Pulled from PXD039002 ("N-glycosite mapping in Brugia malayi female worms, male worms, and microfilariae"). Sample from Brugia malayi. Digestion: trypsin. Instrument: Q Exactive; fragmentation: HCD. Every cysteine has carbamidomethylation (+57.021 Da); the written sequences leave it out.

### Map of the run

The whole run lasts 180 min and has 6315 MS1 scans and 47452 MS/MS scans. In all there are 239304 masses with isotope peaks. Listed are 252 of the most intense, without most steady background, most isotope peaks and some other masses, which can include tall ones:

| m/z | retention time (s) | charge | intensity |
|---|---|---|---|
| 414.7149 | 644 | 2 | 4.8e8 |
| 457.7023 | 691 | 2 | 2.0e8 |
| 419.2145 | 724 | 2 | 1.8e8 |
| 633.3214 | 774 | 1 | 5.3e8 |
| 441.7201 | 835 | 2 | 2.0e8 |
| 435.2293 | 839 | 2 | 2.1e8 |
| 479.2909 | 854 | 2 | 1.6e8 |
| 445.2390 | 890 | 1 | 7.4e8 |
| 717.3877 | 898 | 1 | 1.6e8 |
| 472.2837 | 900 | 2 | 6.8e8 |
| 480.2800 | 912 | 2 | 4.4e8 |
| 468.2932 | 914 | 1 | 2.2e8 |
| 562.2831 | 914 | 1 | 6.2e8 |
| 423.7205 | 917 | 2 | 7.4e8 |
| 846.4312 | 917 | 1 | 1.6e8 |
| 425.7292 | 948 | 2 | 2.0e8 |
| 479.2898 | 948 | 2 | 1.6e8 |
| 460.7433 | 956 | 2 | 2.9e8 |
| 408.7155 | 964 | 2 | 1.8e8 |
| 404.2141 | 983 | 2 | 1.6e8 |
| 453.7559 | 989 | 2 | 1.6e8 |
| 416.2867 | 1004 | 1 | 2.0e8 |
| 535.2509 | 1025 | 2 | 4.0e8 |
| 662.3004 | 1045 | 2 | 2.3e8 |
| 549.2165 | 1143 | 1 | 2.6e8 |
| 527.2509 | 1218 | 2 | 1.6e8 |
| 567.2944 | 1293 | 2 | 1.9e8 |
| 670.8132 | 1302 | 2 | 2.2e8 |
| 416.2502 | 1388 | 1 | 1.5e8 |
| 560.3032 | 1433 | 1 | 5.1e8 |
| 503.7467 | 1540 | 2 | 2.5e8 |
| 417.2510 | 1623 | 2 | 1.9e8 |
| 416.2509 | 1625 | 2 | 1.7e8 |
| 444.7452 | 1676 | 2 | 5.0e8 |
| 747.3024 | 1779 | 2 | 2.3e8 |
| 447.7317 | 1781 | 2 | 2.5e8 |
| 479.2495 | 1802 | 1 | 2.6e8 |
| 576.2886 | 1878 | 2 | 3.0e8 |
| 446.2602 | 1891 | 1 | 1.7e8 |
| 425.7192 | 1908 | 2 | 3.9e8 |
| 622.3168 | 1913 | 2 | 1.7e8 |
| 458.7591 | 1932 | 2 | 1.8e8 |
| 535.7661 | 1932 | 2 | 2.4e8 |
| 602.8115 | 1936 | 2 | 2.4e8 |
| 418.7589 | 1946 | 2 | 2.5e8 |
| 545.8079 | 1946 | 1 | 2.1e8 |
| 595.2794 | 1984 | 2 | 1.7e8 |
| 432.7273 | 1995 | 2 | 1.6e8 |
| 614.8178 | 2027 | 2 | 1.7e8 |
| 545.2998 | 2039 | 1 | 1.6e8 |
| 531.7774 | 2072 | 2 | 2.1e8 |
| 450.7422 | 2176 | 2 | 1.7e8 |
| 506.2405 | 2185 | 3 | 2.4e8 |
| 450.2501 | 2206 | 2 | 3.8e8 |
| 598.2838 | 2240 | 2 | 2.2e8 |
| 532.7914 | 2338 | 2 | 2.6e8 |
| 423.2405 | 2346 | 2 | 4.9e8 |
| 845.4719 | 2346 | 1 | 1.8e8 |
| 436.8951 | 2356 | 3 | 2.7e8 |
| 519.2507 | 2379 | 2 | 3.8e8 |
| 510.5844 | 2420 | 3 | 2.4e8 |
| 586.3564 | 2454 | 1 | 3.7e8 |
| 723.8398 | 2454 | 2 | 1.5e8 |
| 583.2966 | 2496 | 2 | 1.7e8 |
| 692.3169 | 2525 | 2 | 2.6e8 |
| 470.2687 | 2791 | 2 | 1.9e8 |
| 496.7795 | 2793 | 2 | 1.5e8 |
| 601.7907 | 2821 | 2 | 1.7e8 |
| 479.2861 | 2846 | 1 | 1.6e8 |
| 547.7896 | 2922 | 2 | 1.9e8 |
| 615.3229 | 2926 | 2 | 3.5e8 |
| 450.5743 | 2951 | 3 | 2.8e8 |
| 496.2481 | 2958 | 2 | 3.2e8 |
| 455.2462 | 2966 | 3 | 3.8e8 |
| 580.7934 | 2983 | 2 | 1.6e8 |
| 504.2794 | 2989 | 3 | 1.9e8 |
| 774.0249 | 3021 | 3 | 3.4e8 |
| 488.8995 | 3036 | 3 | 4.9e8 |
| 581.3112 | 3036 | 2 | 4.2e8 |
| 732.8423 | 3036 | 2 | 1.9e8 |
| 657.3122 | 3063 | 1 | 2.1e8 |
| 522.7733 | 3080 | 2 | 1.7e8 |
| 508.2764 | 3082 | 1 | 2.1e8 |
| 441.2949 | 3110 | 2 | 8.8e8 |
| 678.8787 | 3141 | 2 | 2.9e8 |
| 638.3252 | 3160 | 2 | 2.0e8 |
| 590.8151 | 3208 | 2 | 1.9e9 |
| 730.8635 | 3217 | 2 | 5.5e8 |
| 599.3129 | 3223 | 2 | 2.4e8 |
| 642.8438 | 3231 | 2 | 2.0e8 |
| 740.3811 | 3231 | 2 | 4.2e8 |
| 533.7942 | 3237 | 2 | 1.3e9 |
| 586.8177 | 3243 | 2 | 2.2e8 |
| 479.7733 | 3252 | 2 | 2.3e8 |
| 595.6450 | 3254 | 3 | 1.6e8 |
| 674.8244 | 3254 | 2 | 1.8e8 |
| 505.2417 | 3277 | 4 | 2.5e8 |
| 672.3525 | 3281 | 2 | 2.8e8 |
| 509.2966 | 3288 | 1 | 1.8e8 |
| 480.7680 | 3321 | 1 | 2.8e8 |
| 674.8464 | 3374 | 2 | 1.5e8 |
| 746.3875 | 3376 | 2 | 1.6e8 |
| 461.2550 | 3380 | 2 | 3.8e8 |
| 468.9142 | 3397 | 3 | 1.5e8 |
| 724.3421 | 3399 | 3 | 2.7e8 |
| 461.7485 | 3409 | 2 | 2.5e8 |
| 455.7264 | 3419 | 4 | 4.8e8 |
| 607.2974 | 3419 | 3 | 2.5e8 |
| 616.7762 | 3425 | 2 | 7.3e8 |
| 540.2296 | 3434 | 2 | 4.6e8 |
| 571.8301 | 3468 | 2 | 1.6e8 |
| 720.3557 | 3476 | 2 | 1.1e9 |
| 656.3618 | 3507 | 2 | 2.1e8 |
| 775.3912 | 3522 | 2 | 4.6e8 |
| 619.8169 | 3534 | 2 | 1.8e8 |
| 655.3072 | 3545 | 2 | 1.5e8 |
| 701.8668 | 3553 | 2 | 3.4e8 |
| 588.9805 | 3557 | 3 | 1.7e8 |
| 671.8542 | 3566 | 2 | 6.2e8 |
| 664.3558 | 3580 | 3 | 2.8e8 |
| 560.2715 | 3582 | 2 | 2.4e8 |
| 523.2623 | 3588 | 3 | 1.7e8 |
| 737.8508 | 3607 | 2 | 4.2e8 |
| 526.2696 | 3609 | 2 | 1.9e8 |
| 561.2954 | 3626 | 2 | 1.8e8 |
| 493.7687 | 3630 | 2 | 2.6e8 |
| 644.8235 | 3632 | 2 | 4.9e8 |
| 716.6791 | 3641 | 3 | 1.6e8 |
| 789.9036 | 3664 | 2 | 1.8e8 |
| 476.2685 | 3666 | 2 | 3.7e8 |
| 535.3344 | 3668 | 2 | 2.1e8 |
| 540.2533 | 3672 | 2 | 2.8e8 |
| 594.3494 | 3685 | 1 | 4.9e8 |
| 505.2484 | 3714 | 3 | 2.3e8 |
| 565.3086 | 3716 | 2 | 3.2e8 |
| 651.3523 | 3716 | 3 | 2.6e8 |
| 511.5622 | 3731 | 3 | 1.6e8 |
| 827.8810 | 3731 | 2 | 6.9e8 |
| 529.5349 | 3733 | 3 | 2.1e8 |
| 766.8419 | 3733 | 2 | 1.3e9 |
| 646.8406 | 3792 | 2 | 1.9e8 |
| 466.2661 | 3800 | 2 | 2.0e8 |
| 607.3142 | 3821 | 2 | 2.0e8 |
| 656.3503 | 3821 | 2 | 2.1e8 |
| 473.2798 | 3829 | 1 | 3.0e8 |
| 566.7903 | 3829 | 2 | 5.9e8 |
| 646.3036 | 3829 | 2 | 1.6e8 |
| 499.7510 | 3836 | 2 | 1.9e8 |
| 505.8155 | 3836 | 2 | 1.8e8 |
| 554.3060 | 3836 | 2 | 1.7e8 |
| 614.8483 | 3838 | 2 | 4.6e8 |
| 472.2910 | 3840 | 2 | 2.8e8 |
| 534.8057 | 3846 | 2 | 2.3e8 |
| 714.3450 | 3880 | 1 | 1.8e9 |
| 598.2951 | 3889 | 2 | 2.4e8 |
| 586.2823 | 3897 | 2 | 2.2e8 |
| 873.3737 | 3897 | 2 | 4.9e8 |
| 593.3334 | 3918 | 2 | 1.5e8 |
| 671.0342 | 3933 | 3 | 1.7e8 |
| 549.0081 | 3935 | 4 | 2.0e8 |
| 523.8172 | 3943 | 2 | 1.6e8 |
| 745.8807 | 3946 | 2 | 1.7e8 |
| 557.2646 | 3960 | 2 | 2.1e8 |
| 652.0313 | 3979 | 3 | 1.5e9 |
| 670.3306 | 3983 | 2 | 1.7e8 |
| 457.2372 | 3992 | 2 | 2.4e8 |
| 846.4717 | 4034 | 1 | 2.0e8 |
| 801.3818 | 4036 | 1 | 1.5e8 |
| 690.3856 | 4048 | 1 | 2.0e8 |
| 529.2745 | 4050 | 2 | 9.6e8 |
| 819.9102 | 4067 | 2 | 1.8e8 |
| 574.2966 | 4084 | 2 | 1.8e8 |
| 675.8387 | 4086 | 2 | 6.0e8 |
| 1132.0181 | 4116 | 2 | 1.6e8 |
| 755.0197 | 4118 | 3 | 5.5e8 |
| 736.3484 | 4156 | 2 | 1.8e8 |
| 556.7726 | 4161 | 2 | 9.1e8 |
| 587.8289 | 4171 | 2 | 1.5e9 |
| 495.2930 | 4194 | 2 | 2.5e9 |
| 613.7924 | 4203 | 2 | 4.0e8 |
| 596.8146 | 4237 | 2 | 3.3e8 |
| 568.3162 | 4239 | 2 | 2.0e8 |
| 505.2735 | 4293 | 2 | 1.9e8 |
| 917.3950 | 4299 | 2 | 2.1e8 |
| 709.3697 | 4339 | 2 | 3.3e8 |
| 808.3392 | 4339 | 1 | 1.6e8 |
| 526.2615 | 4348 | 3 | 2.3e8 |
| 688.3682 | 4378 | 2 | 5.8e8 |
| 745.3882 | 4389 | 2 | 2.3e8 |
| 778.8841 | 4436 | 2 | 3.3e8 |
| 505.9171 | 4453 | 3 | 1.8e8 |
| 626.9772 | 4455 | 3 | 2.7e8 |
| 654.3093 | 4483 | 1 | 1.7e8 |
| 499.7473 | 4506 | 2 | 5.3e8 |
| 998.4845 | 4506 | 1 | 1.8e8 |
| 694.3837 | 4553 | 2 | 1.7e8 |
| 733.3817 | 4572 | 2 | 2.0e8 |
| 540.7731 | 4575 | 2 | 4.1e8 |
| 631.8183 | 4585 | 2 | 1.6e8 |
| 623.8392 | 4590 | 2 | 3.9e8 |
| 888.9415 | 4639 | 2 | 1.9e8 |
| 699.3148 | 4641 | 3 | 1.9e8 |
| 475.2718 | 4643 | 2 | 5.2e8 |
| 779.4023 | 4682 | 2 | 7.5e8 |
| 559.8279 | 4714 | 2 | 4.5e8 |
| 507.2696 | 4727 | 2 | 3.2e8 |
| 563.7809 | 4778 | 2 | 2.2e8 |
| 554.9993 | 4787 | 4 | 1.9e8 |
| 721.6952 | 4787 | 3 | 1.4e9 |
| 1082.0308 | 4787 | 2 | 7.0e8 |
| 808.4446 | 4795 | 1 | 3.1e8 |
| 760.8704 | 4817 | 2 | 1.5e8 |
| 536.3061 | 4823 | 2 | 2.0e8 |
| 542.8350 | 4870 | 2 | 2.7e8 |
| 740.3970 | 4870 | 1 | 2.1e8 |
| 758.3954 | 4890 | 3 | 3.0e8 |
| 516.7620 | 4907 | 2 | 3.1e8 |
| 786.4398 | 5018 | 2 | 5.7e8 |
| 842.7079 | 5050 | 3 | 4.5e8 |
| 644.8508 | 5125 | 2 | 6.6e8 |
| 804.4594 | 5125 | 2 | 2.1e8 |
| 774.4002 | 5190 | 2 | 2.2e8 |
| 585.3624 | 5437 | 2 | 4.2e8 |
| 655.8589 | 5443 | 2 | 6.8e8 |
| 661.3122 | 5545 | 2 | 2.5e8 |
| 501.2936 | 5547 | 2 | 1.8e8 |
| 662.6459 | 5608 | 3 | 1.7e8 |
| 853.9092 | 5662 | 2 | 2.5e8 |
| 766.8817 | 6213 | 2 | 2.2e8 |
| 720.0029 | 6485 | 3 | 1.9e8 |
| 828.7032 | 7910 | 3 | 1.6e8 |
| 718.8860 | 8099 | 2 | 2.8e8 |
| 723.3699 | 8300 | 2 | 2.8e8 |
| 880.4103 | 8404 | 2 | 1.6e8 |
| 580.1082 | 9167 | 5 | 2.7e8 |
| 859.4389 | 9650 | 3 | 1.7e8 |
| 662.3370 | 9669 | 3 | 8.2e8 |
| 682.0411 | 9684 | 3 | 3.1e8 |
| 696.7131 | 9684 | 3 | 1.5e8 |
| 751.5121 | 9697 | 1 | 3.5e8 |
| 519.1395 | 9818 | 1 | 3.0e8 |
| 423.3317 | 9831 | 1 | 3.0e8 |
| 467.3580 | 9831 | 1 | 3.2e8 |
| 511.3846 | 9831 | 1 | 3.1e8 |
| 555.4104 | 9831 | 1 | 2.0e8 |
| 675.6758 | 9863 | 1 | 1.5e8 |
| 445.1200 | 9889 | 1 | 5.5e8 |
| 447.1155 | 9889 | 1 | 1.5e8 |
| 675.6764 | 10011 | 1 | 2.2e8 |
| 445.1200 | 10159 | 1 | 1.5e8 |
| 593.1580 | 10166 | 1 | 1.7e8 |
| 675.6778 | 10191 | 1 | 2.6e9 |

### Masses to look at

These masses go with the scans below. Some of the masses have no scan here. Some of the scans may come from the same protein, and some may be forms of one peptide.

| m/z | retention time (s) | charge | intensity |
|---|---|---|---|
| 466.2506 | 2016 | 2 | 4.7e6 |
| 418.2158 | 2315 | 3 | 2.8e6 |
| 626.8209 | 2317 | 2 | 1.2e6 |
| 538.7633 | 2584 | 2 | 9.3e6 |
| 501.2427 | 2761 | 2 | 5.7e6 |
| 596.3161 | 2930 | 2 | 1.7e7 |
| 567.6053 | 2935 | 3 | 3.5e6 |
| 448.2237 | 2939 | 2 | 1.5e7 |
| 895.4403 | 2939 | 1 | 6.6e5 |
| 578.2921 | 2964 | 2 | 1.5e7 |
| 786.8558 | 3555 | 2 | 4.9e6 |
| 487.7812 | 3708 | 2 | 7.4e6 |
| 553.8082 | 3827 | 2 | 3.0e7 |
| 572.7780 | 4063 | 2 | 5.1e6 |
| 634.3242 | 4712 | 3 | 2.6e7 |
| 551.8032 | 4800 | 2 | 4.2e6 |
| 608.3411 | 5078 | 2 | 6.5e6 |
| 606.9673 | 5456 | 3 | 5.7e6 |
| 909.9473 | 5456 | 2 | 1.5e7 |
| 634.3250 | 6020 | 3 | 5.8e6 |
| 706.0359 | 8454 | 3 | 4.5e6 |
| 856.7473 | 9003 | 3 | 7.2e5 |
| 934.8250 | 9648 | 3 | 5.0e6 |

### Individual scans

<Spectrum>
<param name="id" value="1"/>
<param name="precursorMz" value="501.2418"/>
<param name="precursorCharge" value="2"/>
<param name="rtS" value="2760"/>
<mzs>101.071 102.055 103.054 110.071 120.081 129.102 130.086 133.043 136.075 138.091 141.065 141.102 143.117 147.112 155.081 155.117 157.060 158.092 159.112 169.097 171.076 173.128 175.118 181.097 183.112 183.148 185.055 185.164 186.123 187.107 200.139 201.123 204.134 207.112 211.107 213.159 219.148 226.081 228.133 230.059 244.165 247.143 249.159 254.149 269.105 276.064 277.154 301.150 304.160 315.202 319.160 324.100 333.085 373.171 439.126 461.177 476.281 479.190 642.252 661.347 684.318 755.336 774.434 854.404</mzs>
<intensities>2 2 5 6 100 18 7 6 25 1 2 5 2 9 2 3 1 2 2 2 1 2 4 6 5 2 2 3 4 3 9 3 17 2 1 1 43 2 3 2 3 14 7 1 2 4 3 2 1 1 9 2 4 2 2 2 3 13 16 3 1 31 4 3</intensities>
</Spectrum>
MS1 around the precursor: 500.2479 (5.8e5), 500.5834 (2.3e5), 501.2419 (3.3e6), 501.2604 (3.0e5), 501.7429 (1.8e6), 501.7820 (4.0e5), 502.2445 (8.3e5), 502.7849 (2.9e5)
Peptide candidates:
#1 FVIYCDGK (firm)
Fragment ions:
F immonium 120.081
a2 219.148
y6 755.336
Y immonium 136.075
y1-H2O 129.102
y2 204.134
y5 642.252
b2 247.143
y4 479.190
y3 319.160
y1 147.112
y1-NH3 130.086
int. IY-CO 249.159
C(cam) immonium 133.043
y2-H2O 186.123
int. CDG 333.085
int. CD 276.064
int. VI-CO 185.164
y2-NH3 187.107
y7 854.404
int. IY 277.154
int. YC 324.100
int. YCD 439.126
y4-H2O 461.177
y3-H2O 301.150
int. VI 213.159

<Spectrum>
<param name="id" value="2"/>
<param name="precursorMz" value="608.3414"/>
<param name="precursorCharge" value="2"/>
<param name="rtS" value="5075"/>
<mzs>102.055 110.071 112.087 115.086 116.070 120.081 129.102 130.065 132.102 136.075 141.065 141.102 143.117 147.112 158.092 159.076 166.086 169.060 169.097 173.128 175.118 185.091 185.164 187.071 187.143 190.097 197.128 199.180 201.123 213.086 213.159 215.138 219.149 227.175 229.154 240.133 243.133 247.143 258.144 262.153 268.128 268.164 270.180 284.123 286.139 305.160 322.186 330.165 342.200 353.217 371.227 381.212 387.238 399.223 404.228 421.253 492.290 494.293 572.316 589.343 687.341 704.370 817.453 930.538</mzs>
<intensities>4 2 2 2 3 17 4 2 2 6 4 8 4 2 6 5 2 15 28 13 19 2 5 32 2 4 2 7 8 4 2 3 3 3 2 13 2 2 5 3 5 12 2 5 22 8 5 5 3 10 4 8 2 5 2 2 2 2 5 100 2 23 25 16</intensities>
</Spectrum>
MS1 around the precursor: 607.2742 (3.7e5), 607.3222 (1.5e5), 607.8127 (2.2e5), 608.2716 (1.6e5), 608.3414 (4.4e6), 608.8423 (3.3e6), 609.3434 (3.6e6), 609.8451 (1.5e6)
Peptide candidates:
#1 EGVIIDPAVFR (firm)
Fragment ions:
y5 589.343
b2 187.071
int. PA 169.097
y7 817.453
y6 704.370
b3 286.139
y1 175.118
F immonium 120.081
y8 930.538
b2-H2O 169.060
int. PAV 268.164
b4-H2O 381.212
y2-NH3 305.160
int. PA-CO 141.102
int. II-CO 199.180
y1-NH3 158.092
b3-H2O 268.128
a3 258.144
y5-NH3 572.316
int. DPA 284.123
y2 322.186
b4 399.223
int. VI-CO 185.164
a2 159.076
a1 102.055
a4 371.227
int. DP 213.086
int. VF-CO 219.149
int. II 227.175
int. IID 342.200
y3-NH3 404.228
int. VF 247.143
y4 492.290
y3 421.253
R-NH3 immonium 112.087
int. VI 213.159
b5-H2O 494.293
int. DP-CO 185.091
int. GVI 270.180
y6-NH3 687.341

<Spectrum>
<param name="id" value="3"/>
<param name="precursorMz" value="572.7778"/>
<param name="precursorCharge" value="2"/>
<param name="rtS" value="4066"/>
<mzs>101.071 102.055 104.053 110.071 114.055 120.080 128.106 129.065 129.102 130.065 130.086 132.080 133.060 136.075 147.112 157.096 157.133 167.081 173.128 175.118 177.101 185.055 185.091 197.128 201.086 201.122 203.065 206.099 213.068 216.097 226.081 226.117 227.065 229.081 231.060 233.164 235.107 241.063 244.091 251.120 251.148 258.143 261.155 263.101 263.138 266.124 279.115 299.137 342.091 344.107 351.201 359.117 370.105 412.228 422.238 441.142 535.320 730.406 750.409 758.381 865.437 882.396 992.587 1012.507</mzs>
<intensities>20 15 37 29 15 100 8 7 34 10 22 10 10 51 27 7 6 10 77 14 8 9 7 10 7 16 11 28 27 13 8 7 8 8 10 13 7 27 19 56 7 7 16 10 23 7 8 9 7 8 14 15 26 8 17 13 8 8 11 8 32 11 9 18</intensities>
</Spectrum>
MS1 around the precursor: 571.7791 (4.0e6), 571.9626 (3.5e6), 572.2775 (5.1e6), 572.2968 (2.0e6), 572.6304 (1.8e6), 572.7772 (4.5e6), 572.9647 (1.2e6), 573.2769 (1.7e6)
Peptide candidates:
#1 [Acetyl]-ADDAENLLNK (good)
Fragment ions:
y1-H2O 129.102
y1 147.112
y1-NH3 130.086
y2 261.155
E immonium 102.055
b1 114.055
b2 229.081
y6 730.406
b3 344.107
a2 201.086

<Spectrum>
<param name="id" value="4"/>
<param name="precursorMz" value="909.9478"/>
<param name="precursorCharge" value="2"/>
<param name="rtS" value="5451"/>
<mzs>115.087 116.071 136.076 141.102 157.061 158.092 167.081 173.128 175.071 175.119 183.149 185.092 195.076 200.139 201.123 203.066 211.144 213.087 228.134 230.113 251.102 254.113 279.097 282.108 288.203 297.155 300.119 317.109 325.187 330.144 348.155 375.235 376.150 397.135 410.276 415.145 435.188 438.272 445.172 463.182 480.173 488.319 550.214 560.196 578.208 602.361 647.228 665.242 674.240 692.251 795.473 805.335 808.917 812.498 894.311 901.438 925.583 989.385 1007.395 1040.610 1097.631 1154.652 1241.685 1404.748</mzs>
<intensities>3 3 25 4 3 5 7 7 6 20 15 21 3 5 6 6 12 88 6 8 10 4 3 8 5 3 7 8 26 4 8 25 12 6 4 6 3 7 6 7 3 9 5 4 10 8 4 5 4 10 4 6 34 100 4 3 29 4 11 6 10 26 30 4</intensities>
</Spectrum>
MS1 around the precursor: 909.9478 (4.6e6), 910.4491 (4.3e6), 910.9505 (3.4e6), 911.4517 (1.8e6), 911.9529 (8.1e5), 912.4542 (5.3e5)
Peptide candidates:
#1 DSPDYSGGDIPLNISIR (firm)
Fragment ions:
y7 812.498
int. PD 213.087
y15^2 808.917
y12 1241.685
y8 925.583
y11 1154.652
int. PLN 325.187
y3 375.235
Y immonium 136.076
int. SP 185.092
y1 175.119
int. IP-CO 183.149
int. PDY 376.150
int. IP 211.144
b10 1007.395
int. YS 251.102
b5 578.208
y10 1097.631
y4 488.319
int. SGGD 317.109
b3-H2O 282.108
y5 602.361
int. SPDY 463.182
int. IS-CO 173.128
int. SP-H2O 167.081
int. IPLN 438.272
b3 300.119
a2 175.071
b4 415.145
int. IS 201.123
y9 1040.610
int. LN 228.134
b4-H2O 397.135
b2 203.066
int. LN-CO 200.139
a5 550.214
y1-NH3 158.092
y2 288.203
b6 665.242
y13 1404.748
b6-H2O 647.228
y7-NH3 795.473
b5-H2O 560.196
b9 894.311
b10-H2O 989.385
precursor-NH3^2 901.438
int. DY 279.097

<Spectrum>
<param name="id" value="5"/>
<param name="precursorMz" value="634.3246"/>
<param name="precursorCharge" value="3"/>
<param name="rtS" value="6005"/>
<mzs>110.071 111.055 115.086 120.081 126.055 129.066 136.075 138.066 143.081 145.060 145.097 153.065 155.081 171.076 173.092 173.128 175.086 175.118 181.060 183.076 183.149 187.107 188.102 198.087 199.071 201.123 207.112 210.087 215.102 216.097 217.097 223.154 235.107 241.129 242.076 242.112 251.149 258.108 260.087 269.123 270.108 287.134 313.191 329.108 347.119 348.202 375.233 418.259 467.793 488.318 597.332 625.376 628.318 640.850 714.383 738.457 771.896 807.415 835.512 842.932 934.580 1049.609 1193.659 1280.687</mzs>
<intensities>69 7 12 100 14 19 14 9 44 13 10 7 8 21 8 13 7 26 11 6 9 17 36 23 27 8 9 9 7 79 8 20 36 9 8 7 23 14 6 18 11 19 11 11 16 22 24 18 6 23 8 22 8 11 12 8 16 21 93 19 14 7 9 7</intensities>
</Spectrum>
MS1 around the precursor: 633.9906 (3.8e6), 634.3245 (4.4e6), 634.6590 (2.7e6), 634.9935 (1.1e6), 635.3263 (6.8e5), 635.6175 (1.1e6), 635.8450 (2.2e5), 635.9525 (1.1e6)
Peptide candidates: not identified

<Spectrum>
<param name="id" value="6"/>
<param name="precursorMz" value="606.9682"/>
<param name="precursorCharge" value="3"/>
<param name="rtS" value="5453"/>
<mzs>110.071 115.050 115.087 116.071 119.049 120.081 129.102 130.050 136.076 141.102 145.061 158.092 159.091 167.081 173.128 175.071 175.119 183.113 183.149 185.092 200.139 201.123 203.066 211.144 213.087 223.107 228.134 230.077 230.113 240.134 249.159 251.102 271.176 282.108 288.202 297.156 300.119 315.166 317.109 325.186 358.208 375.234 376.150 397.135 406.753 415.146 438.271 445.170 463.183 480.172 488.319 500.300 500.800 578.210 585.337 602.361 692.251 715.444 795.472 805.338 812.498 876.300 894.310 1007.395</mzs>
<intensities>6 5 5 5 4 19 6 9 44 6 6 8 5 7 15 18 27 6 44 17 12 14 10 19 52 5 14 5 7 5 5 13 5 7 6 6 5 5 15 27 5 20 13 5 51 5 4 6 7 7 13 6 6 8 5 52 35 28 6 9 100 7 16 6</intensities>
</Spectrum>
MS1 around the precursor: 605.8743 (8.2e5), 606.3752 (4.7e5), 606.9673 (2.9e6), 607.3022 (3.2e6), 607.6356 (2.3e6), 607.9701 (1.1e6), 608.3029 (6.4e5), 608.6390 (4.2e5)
Same neutral mass as scan 4, at another charge and at about the same time. Recurring here: that scan's b9, b10, y1, y2, y3, y4, y5 and y7.
Peptide candidates:
#1 DSPDYSGGDIPLNISIR (firm)
Fragment ions:
y7 812.498
y5 602.361
int. PD 213.087
y7^2 406.753
Y immonium 136.076
int. IP-CO 183.149
y6 715.444
int. PLN 325.186
y1 175.119
y3 375.234
int. IP 211.144
a2 175.071
int. SP 185.092
b9 894.310
int. IS-CO 173.128
int. SGGD 317.109
int. IS 201.123
int. LN 228.134
int. YS 251.102
int. PDY 376.150
y4 488.319
int. LN-CO 200.139
b2 203.066
b5 578.210
y1-NH3 158.092
b9-H2O 876.300
b3-H2O 282.108
int. SP-H2O 167.081
int. SPDY 463.183
int. SG 145.061
int. NIS-H2O 297.156
int. IS-H2O 183.113
y2 288.202
y7-NH3 795.472
b10 1007.395
int. GG 115.050
y5-NH3 585.337
int. NIS 315.166
y3-NH3 358.208
y2-NH3 271.176
b3 300.119
b4-H2O 397.135
int. YS-CO 223.107
int. GGD 230.077
b4 415.146
int. IPLN 438.271

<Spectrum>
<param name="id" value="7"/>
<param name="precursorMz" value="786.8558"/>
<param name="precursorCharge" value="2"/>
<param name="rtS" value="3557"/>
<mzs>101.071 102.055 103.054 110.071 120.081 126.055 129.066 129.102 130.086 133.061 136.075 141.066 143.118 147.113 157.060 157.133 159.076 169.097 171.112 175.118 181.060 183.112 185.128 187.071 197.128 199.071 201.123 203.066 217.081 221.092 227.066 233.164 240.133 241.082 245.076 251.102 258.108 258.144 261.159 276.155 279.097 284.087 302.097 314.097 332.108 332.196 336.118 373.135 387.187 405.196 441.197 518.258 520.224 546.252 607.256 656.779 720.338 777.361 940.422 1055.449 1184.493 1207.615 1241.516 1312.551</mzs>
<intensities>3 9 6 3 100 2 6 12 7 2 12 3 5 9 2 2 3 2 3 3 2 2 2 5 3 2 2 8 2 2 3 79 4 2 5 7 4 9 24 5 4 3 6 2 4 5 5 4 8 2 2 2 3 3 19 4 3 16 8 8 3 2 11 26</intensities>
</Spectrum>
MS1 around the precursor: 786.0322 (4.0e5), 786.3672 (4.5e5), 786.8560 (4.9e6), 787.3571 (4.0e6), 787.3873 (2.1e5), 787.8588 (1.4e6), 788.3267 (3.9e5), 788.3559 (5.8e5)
Peptide candidates:
#1 FIAGEDYGISDEEK (firm)
Fragment ions:
F immonium 120.081
a2 233.164
y12 1312.551
b2 261.159
y5 607.256
y7 777.361
Y immonium 136.075
y1-H2O 129.102
y11 1241.516
y2-H2O 258.144
y1 147.113
E immonium 102.055
y8 940.422
y9 1055.449
int. SD 203.066
y3-H2O 387.187
int. DY-CO 251.102
y1-NH3 130.086
int. AG 129.066
int. GED 302.097
int. ED 245.076
int. GE 187.071
int. GI-CO 143.118
y2 276.155
b3 332.196
int. DYG 336.118
int. DY 279.097
int. SDE 332.108
y12^2 656.779
int. AGE 258.108
int. AGED 373.135
int. AG-CO 101.071
int. GI 171.112
y4 520.224
y6 720.338
int. ED-H2O 227.066
y10 1184.493
int. GE-CO 159.076
int. GED-H2O 284.087
int. SDE-H2O 314.097
int. ED-CO 217.081
int. IA-CO 157.133
int. IA 185.128
y3 405.196
int. IS 201.123
int. YG 221.092
int. IS-H2O 183.112
b5 518.258

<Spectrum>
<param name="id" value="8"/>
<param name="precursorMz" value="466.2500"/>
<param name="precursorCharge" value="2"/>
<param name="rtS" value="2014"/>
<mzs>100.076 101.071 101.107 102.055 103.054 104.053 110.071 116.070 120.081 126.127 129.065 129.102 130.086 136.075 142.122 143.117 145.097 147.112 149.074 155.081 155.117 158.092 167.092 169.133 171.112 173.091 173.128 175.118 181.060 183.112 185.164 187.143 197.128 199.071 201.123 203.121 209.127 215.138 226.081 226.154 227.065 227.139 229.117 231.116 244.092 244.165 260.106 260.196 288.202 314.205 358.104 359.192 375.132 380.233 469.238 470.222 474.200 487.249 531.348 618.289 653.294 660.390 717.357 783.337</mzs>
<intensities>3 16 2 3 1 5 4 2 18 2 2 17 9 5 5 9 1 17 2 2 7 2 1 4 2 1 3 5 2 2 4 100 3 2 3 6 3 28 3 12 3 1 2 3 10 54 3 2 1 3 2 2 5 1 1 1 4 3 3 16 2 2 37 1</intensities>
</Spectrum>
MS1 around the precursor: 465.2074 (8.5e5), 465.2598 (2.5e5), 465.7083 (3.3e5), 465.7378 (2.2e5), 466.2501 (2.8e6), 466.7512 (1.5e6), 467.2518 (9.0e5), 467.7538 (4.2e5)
Peptide candidates:
#1 TLVMQDPK (firm)
Fragment ions:
a2 187.143
y2 244.165
y6 717.357
b2 215.138
y1-H2O 129.102
y1 147.112
Q immonium 101.071
y5 618.289
y2-H2O 226.154
int. QD 244.092
y1-NH3 130.086
int. VM-CO 203.121
int. MQD 375.132
M immonium 104.053
int. VMQD 474.200
y4 487.249
b2-H2O 197.128
int. MQ 260.106
b3 314.205
int. VM 231.116
y3 359.192
K immonium 101.107
y4-H2O 469.238
y4-NH3 470.222
y2-NH3 227.139

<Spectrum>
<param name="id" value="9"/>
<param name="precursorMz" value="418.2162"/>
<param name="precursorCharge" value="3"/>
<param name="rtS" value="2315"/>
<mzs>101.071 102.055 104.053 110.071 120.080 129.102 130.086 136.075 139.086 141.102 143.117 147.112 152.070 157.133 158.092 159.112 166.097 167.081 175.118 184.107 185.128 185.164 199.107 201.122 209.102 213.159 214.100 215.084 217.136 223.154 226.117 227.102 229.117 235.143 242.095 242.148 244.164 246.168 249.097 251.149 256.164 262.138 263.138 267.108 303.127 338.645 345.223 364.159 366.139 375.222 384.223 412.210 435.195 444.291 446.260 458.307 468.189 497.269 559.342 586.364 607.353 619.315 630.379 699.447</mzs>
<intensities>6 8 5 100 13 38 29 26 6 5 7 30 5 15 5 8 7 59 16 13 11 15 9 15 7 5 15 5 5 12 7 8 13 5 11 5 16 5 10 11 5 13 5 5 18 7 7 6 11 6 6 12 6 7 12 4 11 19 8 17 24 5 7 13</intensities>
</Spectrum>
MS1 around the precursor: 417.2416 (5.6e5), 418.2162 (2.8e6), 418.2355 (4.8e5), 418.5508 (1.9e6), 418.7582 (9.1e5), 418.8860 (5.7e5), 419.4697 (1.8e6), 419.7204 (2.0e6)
Peptide candidates:
#1 QMPEHAIALDK (firm)
Fragment ions:
H immonium 110.071
y1-H2O 129.102
y1 147.112
y1-NH3 130.086
y9^2 497.269
b5-H2O^2 303.127
y2 262.138
precursor-H2O^3 412.210
y4 446.260
b2-H2O 242.095
b4-H2O 468.189
E immonium 102.055
y5 559.342
b6-H2O^2 338.645
y6 630.379
y3 375.222
a1 101.071
int. PEHA 435.195
int. PEH 364.159
y7^2 384.223
M immonium 104.053
int. PEHAIA 619.315
int. AIA 256.164

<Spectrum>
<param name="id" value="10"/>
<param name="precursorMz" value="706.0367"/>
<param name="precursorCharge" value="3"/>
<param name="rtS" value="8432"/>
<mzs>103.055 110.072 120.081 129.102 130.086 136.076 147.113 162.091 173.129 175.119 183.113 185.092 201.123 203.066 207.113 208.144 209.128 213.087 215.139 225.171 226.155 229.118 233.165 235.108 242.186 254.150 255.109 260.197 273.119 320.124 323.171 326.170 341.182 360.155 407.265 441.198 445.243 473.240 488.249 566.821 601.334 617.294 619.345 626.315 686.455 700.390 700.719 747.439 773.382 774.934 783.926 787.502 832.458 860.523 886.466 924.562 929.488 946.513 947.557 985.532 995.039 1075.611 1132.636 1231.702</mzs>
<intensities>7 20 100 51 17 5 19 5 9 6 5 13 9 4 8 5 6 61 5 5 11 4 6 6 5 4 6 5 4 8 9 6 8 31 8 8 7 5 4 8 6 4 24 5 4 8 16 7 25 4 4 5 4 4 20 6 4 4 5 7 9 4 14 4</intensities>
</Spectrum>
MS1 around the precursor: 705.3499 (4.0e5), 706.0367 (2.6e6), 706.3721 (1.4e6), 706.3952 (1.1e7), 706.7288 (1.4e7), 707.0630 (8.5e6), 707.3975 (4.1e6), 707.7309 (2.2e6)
Peptide candidates:
#1 FSDSLELDDGIHTALLTLR (good)
Fragment ions:
F immonium 120.081
H immonium 110.072
a2 207.113
y1 175.119
b2 235.108
y8 924.562
y7 787.502
y14^2 783.926
y6 686.455
Likely interfering peptide: KPDIDGFLVGGASLKPDFIK (3+, m/z 706.39): y1 147.113, b2 226.155, y2 260.197, b3 341.182, y3 407.265, y5 619.345, b6 626.315, y6 747.439, b7 773.382, y7 860.523, b8 886.466, y8 947.557, b9 985.532, y10 1075.611, y11 1132.636, y12 1231.702

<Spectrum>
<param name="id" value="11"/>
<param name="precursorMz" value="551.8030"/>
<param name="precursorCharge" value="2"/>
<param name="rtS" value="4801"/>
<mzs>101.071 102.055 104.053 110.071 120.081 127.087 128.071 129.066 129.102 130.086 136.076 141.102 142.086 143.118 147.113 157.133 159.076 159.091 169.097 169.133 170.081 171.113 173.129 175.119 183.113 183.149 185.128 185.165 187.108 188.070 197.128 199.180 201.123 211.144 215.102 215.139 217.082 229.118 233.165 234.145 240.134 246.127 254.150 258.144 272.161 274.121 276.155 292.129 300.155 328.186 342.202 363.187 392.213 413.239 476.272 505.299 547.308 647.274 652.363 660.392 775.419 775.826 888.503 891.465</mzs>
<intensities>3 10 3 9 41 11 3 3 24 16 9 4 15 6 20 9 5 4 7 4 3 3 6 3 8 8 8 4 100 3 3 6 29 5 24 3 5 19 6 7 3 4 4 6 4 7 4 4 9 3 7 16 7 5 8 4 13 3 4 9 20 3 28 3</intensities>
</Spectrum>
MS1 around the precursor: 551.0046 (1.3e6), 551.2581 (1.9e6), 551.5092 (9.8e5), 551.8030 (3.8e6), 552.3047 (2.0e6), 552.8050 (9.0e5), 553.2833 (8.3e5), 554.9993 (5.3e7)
Peptide candidates:
#1 DVLDIALSEK (firm)
Fragment ions:
a2 187.108
int. LS 201.123
y8 888.503
y1-H2O 129.102
b2 215.102
y7 775.419
y1 147.113
int. LD 229.118
y3 363.187
y1-NH3 130.086
y5 547.308
E immonium 102.055
int. IA-CO 157.133
y6 660.392
int. DIA 300.155
int. LS-H2O 183.113
int. IA 185.128
y4 476.272
int. LDI 342.202
y2-H2O 258.144
int. LS-CO 173.129
int. SE 217.082
int. LDIA 413.239
int. ALS 272.161
int. ALS-H2O 254.150
y2 276.155
b3 328.186

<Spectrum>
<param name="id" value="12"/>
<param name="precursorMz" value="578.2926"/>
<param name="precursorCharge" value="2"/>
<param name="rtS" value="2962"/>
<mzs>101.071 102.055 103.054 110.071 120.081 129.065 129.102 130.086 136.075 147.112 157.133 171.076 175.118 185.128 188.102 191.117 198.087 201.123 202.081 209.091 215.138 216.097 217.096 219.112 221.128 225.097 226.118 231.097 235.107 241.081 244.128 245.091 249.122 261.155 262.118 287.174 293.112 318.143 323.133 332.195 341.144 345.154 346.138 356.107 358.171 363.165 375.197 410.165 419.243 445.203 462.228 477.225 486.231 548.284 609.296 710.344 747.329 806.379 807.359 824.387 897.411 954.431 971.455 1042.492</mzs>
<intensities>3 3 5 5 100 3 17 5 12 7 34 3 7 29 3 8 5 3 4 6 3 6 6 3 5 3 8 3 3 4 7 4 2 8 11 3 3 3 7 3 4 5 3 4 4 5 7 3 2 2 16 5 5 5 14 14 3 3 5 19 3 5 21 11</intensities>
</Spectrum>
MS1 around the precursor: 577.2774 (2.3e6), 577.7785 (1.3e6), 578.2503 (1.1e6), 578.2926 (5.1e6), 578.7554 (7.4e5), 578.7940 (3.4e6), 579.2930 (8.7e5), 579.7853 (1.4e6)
Peptide candidates:
#1 IAFNTFSNNK (firm)
Fragment ions:
F immonium 120.081
a2 157.133
b2 185.128
y8 971.455
y7 824.387
y1-H2O 129.102
y4 462.228
y6 710.344
y5 609.296
y9 1042.492
int. FN 262.118
int. AF-CO 191.117
y2 261.155
y3 375.197
y2-NH3 244.128
y1 147.112
int. FS-H2O 217.096
int. NT 216.097
y1-NH3 130.086
int. TF-CO 221.128
y7-NH3 807.359
y8^2 486.231
int. FNT-H2O 345.154
y8-H2O^2 477.225
int. NT-H2O 198.087
int. FNT 363.165
y8-NH3 954.431
int. SN 202.081
y3-NH3 358.171
int. AF 219.112
int. FS 235.107
y7-H2O 806.379
int. NT-CO 188.102
b3 332.195
y4-NH3 445.203
int. TF 249.122

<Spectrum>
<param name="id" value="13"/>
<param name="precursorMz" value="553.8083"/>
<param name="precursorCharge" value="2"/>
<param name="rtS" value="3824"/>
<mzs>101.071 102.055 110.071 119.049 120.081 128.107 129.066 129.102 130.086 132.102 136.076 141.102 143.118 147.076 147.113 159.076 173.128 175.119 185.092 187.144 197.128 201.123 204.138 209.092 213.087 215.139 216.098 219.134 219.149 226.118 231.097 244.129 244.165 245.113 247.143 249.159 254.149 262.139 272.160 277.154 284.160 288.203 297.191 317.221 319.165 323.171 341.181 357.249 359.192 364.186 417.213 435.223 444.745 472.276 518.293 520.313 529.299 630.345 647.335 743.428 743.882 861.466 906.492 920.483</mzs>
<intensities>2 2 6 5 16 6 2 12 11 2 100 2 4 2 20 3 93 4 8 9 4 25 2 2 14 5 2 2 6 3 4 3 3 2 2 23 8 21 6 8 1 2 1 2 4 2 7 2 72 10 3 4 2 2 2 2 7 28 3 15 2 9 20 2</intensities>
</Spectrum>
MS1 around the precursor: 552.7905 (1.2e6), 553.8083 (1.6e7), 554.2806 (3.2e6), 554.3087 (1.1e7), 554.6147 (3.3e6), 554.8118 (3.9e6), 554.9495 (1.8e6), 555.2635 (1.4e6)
Peptide candidates:
#1 SLYITGIPDK (firm)
Fragment ions:
Y immonium 136.076
a2 173.128
y3 359.192
y6 630.345
b2 201.123
int. LY-CO 249.159
y2 262.139
y8 906.492
y1 147.113
y7 743.428
int. PD 213.087
y1-H2O 129.102
y1-NH3 130.086
b3 364.186
int. IT-CO 187.144
int. LY 277.154
int. PD-CO 185.092
int. ITG-H2O 254.149
y5 529.299
y3-H2O 341.181
int. ITG 272.160
int. IT 215.139
int. YITG 435.223
int. IT-H2O 197.128
y2-H2O 244.129
int. TG 159.076
y4 472.276
y2-NH3 245.113
y8-H2O^2 444.745

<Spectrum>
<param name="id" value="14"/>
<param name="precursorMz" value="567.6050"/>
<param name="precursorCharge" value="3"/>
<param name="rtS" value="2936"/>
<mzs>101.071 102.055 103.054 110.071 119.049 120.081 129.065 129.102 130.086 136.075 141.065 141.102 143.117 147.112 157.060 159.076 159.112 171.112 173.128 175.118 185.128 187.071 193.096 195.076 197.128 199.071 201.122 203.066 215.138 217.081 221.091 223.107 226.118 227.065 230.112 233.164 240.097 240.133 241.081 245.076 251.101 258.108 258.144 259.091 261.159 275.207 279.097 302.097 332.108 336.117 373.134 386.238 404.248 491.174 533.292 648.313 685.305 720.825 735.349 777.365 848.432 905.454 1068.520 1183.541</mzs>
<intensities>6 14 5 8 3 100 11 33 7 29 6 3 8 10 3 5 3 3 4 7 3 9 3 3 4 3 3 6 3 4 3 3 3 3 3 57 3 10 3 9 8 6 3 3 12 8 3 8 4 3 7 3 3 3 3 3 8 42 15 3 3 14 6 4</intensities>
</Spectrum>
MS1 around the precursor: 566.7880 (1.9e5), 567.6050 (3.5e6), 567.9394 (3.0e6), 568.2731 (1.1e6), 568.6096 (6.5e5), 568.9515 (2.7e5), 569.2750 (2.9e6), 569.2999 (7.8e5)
Relative to scan 7, the neutral mass is about 128.10 Da heavier. Shared peaks include scan 7's b2 and y1. Shifted by that mass: scan 7's y2 to 404.248 (y3 here), y3 to 533.292 (y4 here), y4 to 648.313 (y5 here), y5 to 735.349 (y6 here), y6 to 848.432 (y7 here).
Peptide candidates:
#1 FIAGEDYGISDEEKK (firm)
Fragment ions:
F immonium 120.081
a2 233.164
y13^2 720.825
y1-H2O 129.102
Y immonium 136.075
y6 735.349
E immonium 102.055
y8 905.454
b2 261.159
int. AG 129.065
y1 147.112
int. ED 245.076
int. GE 187.071
int. GED 302.097
int. DY-CO 251.101
y12^2 685.305
int. GI-CO 143.117
y2 275.207
y1-NH3 130.086
int. AGED 373.134
int. SD 203.066
int. AGE 258.108
y9 1068.520
int. AG-CO 101.071
int. GE-CO 159.076
int. SDE 332.108
int. IS-CO 173.128
int. ED-CO 217.081
y10 1183.541
int. IA 185.128
int. DY 279.097
int. YG-CO 193.096
int. ED-H2O 227.065
int. EE-H2O 241.081
int. IS 201.122
y14^2 777.365
y3 404.248
int. AGE-H2O 240.097
int. DYG 336.117
y7 848.432
y4-H2O^2 258.144
int. EE 259.091
y5 648.313
y4 533.292
int. GI 171.112
y3-H2O 386.238
int. YG 221.091

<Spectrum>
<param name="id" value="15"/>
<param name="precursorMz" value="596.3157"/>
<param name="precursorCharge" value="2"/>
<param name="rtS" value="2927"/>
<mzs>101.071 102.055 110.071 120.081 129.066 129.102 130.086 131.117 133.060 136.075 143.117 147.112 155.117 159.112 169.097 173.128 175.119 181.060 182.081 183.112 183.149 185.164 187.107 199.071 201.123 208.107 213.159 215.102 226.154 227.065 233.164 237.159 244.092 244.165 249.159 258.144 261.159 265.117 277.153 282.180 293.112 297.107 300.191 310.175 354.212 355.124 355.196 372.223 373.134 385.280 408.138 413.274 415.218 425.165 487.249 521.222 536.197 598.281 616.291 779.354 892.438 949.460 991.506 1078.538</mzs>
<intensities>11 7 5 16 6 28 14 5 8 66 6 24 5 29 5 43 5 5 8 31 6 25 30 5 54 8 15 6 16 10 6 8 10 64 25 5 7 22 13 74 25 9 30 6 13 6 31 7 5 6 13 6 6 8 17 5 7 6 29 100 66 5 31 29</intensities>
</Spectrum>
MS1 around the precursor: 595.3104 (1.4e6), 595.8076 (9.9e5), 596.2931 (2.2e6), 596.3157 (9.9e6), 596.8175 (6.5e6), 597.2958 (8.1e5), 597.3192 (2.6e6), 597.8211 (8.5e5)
Peptide candidates:
#1 ISVLYEDQPK (firm)
Fragment ions:
y6 779.354
b3-H2O 282.180
y7 892.438
Y immonium 136.075
y2 244.165
b2 201.123
a2 173.128
y3-NH3 355.196
b2-H2O 183.112
y8 991.506
b3 300.191
int. SV 187.107
int. SV-CO 159.112
y5 616.291
y9 1078.538
y1-H2O 129.102
int. VL-CO 185.164
int. YE 293.112
int. LY-CO 249.159
y1 147.112
int. YE-CO 265.117
y4 487.249
y2-H2O 226.154
int. VL 213.159
y1-NH3 130.086
int. LY 277.153
int. YED 408.138
y3-H2O 354.212
Q immonium 101.071
int. DQ 244.092
y3 372.223
int. YEDQ 536.197
E immonium 102.055
a4 385.280
int. EDQ-H2O 355.124
y5-H2O 598.281
b4 413.274
int. EDQ 373.134
int. LYED 521.222
int. SV-H2O 169.097

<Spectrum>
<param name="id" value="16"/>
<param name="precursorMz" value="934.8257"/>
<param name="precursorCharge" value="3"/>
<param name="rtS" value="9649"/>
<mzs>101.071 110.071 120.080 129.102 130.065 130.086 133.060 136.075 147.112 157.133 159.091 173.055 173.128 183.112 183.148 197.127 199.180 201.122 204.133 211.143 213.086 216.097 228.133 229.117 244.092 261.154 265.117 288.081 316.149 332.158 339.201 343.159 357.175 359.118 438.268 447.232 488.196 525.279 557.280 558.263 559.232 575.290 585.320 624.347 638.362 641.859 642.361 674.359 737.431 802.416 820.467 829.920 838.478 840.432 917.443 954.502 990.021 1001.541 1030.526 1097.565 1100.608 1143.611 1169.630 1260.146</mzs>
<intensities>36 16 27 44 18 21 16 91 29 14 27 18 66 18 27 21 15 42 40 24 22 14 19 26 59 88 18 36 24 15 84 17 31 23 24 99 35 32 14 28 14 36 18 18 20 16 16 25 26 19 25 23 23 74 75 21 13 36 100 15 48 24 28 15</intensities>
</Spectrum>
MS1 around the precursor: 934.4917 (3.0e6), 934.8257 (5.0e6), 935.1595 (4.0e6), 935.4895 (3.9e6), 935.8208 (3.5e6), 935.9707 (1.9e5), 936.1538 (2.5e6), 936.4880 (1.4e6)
Peptide candidates:
#1 VPLQWITYVSIDGDAIIDQVQWGGK picked at isotope +1 (firm)
Fragment ions:
y9 1030.526
y4 447.232
Y immonium 136.075
y3 261.154
int. PLQ 339.201
y8 917.443
int. SI-CO 173.128
int. DQ 244.092
b9 1100.608
y1-H2O 129.102
int. SI 201.122
y2 204.133
b8 1001.541
Q immonium 101.071
int. DGD 288.081
y5 575.290
int. PLQW 525.279
int. IDQ 357.175
y1 147.112
y5-NH3 558.263
b10-H2O 1169.630
W immonium 159.091
int. PL-CO 183.148
int. ID 229.117
b6 737.431
b7-H2O 820.467
y6 674.359
int. SID 316.149
b4 438.268
y10 1143.611
int. PL 211.143
b7 838.478
int. DGDA 359.118
b2 197.127
y1-NH3 130.086
int. PLQWI 638.362
y7 802.416
int. QV 228.133
int. TY 265.117
int. SI-H2O 183.112
int. DG 173.055
b5 624.347
int. DQV 343.159
int. DQ-CO 216.097

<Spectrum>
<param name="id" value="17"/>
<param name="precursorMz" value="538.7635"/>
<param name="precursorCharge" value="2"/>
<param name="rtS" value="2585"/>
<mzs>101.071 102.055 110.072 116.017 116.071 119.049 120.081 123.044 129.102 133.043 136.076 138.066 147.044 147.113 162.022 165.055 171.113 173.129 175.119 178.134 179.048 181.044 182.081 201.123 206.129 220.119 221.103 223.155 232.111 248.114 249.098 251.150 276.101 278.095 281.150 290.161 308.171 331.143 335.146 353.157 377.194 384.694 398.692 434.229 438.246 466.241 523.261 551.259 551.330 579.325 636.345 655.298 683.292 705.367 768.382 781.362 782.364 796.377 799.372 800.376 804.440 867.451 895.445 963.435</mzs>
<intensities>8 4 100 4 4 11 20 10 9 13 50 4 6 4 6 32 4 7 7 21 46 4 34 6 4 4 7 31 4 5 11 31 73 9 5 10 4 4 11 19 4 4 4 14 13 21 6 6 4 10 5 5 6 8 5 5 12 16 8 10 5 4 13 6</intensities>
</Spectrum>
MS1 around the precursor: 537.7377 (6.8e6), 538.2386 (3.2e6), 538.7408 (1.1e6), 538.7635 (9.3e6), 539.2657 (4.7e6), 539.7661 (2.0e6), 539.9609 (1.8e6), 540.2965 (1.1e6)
Peptide candidates:
#1 ISQHIGCVY (firm)
Fragment ions:
H immonium 110.072
Y immonium 136.076
y1 182.081
b4 466.241
int. SQH 353.157
b7 796.377
C(cam) immonium 133.043
a4 438.246
b8 895.445
int. SQH-H2O 335.146
b5 579.325
Q immonium 101.071
a2 173.129
b2 201.123
y8 963.435
a7 768.382
y2 281.150
b6 636.345
b7^2 398.692
a5 551.330
int. HIG 308.171
a8 867.451
int. IGC 331.143

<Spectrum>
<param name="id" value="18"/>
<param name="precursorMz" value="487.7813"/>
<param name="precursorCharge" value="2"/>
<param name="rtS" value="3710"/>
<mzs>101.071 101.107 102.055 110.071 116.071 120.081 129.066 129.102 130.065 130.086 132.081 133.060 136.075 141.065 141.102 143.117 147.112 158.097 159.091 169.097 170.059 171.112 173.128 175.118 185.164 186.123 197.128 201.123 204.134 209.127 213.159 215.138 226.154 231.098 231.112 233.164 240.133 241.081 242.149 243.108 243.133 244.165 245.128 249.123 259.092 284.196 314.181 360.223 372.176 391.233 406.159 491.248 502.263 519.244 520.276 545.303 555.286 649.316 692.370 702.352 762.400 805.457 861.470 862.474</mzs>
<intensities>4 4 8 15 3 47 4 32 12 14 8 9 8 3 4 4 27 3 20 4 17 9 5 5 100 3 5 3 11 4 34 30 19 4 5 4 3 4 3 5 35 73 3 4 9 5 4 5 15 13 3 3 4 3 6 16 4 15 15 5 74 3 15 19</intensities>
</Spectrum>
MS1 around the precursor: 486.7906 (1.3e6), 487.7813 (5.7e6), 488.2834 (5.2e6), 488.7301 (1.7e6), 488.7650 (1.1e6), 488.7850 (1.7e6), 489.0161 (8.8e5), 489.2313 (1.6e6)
Peptide candidates:
#1 IVLEEFPK (firm)
Fragment ions:
a2 185.164
y6 762.400
y2 244.165
F immonium 120.081
int. LE 243.133
b2 213.159
y1-H2O 129.102
int. LE-CO 215.138
y1 147.112
y2-H2O 226.154
int. LEE 372.176
y7 861.470
y5 649.316
y1-NH3 130.086
y3 391.233
int. EE 259.092
E immonium 102.055
y4 520.276
int. EE-H2O 241.081
int. EE-CO 231.098
K immonium 101.107
y4-H2O 502.263
int. FP 245.128
int. EEF 406.159
int. LEEF 519.244

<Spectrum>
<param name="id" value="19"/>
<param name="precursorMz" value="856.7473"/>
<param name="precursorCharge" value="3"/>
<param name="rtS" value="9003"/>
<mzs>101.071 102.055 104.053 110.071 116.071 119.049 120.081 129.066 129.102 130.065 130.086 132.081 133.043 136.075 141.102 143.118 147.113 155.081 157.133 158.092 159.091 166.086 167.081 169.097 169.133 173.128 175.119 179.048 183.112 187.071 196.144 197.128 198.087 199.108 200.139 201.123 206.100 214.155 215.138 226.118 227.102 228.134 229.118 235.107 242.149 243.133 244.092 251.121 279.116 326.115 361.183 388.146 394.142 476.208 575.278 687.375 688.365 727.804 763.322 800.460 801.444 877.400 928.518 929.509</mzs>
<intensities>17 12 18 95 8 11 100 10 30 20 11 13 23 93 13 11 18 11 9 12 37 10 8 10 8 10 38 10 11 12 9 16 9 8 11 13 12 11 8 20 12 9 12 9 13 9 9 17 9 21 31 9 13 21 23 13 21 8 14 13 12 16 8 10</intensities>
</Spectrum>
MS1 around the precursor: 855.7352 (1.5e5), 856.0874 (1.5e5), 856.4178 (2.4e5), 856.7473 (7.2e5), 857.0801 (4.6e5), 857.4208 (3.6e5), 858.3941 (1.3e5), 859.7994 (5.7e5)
Peptide candidates:
#1 MFDLQFHNEEYAIQILVN[Deamidated]GER picked at isotope +1 (fair)
Fragment ions:
F immonium 120.081
H immonium 110.071
Y immonium 136.075
y1 175.119
y3 361.183
y5 575.278
y6 688.365
y4 476.208
M immonium 104.053
Q immonium 101.071
a2 251.121
b12^2 763.322
b3 394.142
int. LQ 242.149
int. DL-CO 201.123
y7 801.444
int. DL 229.118
y1-NH3 158.092
E immonium 102.055
int. GE 187.071
int. LQ-CO 214.155
y8 929.509
int. NE 244.092
int. YA 235.107
b2 279.116
b11^2 727.804

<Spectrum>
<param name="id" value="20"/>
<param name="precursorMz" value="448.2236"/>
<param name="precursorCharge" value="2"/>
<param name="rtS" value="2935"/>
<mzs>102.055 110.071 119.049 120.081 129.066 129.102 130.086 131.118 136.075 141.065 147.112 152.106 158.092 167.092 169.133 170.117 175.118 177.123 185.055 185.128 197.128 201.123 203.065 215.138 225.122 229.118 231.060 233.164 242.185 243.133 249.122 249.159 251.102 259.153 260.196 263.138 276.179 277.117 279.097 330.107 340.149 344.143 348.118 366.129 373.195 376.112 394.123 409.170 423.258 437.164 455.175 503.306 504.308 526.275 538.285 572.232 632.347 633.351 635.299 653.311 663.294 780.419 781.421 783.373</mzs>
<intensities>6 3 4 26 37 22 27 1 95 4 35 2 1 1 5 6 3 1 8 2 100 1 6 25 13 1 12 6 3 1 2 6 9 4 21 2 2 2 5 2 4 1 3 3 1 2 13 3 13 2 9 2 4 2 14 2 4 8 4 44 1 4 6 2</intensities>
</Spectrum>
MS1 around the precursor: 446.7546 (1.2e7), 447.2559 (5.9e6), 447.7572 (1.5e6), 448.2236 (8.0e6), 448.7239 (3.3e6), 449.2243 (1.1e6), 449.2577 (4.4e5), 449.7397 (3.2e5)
Peptide candidates:
#1 EIDDYLK (firm)
Fragment ions:
Y immonium 136.075
y5 653.311
y1 147.112
y1-NH3 130.086
a2 215.138
y1-H2O 129.102
y2 260.196
y4 538.285
b2-H2O 225.122
int. DDY 394.123
y3 423.258
int. DD 231.060
b4-H2O 455.175
int. DY-CO 251.102
int. DD-CO 203.065
a1 102.055
int. DY 279.097
b3-H2O 340.149
y5-H2O 635.299
y2-H2O 242.185
int. IDD 344.143
b2 243.133
int. ID 229.118
int. ID-CO 201.123

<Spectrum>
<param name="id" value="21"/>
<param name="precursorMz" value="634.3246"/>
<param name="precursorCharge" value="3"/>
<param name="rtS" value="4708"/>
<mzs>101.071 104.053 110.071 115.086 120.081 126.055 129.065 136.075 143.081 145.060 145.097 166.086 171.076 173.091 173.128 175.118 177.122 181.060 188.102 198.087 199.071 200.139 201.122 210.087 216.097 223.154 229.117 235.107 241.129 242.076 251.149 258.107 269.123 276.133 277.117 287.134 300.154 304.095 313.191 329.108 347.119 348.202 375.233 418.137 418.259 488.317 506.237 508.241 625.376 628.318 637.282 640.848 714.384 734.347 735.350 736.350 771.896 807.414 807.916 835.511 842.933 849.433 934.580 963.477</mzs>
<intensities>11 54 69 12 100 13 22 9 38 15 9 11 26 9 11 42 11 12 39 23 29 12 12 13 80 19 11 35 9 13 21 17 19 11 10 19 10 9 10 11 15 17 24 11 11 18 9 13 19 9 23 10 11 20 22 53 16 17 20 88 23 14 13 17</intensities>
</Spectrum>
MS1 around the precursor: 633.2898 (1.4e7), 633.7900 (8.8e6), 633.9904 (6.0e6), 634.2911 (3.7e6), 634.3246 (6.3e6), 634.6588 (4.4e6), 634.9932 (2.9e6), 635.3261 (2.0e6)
Peptide candidates: none found

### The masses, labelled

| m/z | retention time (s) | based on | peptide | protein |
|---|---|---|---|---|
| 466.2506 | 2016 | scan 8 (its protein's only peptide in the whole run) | TLVMQDPK | Ubiquitin-ribosomal protein eS31 fusion protein (A0A0H5S3S1) (rests on one peptide) |
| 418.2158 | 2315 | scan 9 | QMPEHAIALDK | Bma-atp-5 |
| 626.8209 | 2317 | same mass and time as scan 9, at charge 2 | QMPEHAIALDK | Bma-atp-5 |
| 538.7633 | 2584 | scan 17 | ISQHIGCVY | bma-pas-2 |
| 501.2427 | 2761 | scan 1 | FVIYCDGK | Bma-lec-3 |
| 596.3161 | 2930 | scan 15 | ISVLYEDQPK | bma-pas-2 |
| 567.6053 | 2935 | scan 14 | FIAGEDYGISDEEKK | Bma-nuo-6 |
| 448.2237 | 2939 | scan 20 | EIDDYLK | Bma-atp-5 |
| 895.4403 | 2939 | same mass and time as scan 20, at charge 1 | EIDDYLK | Bma-atp-5 |
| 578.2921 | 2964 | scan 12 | IAFNTFSNNK | Bma-lec-3 |
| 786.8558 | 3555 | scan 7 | FIAGEDYGISDEEK | Bma-nuo-6 |
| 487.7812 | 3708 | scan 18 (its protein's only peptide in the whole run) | IVLEEFPK | Proteasome activator pa28 beta subunit family protein (A0A7I4KM69) (rests on one peptide) |
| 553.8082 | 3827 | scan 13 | SLYITGIPDK | Bma-lec-3 |
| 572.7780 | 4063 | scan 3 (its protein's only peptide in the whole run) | [Acetyl]-ADDAENLLNK | Bm1803 (A0A0K0J367) (rests on one peptide) |
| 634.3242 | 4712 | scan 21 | unlabelled | - |
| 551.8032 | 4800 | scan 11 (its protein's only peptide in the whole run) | DVLDIALSEK | Bm8916 (A0A0K0JXG6) (rests on one peptide) |
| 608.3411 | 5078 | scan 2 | EGVIIDPAVFR | Bma-nuo-6 |
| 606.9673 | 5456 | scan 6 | DSPDYSGGDIPLNISIR | Bma-lec-3 |
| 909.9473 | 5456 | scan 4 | DSPDYSGGDIPLNISIR | Bma-lec-3 |
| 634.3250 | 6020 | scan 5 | unlabelled | - |
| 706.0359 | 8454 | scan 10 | FSDSLELDDGIHTALLTLR | bma-pas-2 |
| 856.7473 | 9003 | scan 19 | MFDLQFHNEEYAIQILVN[Deamidated]GER picked at isotope +1 (uncertain) | Bma-lec-3, if the peptide is right |
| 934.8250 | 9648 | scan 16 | VPLQWITYVSIDGDAIIDQVQWGGK picked at isotope +1 | Bma-lec-3 |

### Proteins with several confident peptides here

- Scans 1, 4, 6, 12, 13 and 16: 5 peptides of Galectin (Bma-lec-3, A0A4E9FEV9). These scans cover residues 48-64, 70-79, 107-114, 123-147 and 167-176 of its 281 residues. Scan 19 may belong here too.
- Scans 2, 7 and 14: 3 peptides of NADH dehydrogenase [ubiquinone] 1 beta subcomplex subunit 4 (Bma-nuo-6, A0A0J9Y791). These scans cover residues 33-47 and 77-87 of its 165 residues.
- Scans 9 and 20: 2 peptides of ATP synthase subunit d, mitochondrial (Bma-atp-5, A0A0J9XXH7). These scans cover residues 60-70 and 92-98 of its 191 residues.
- Scans 10, 15 and 17: 3 peptides of Proteasome subunit alpha type (bma-pas-2, A0A0J9XPW0). These scans cover residues 53-62, 66-74 and 180-198 of its 235 residues.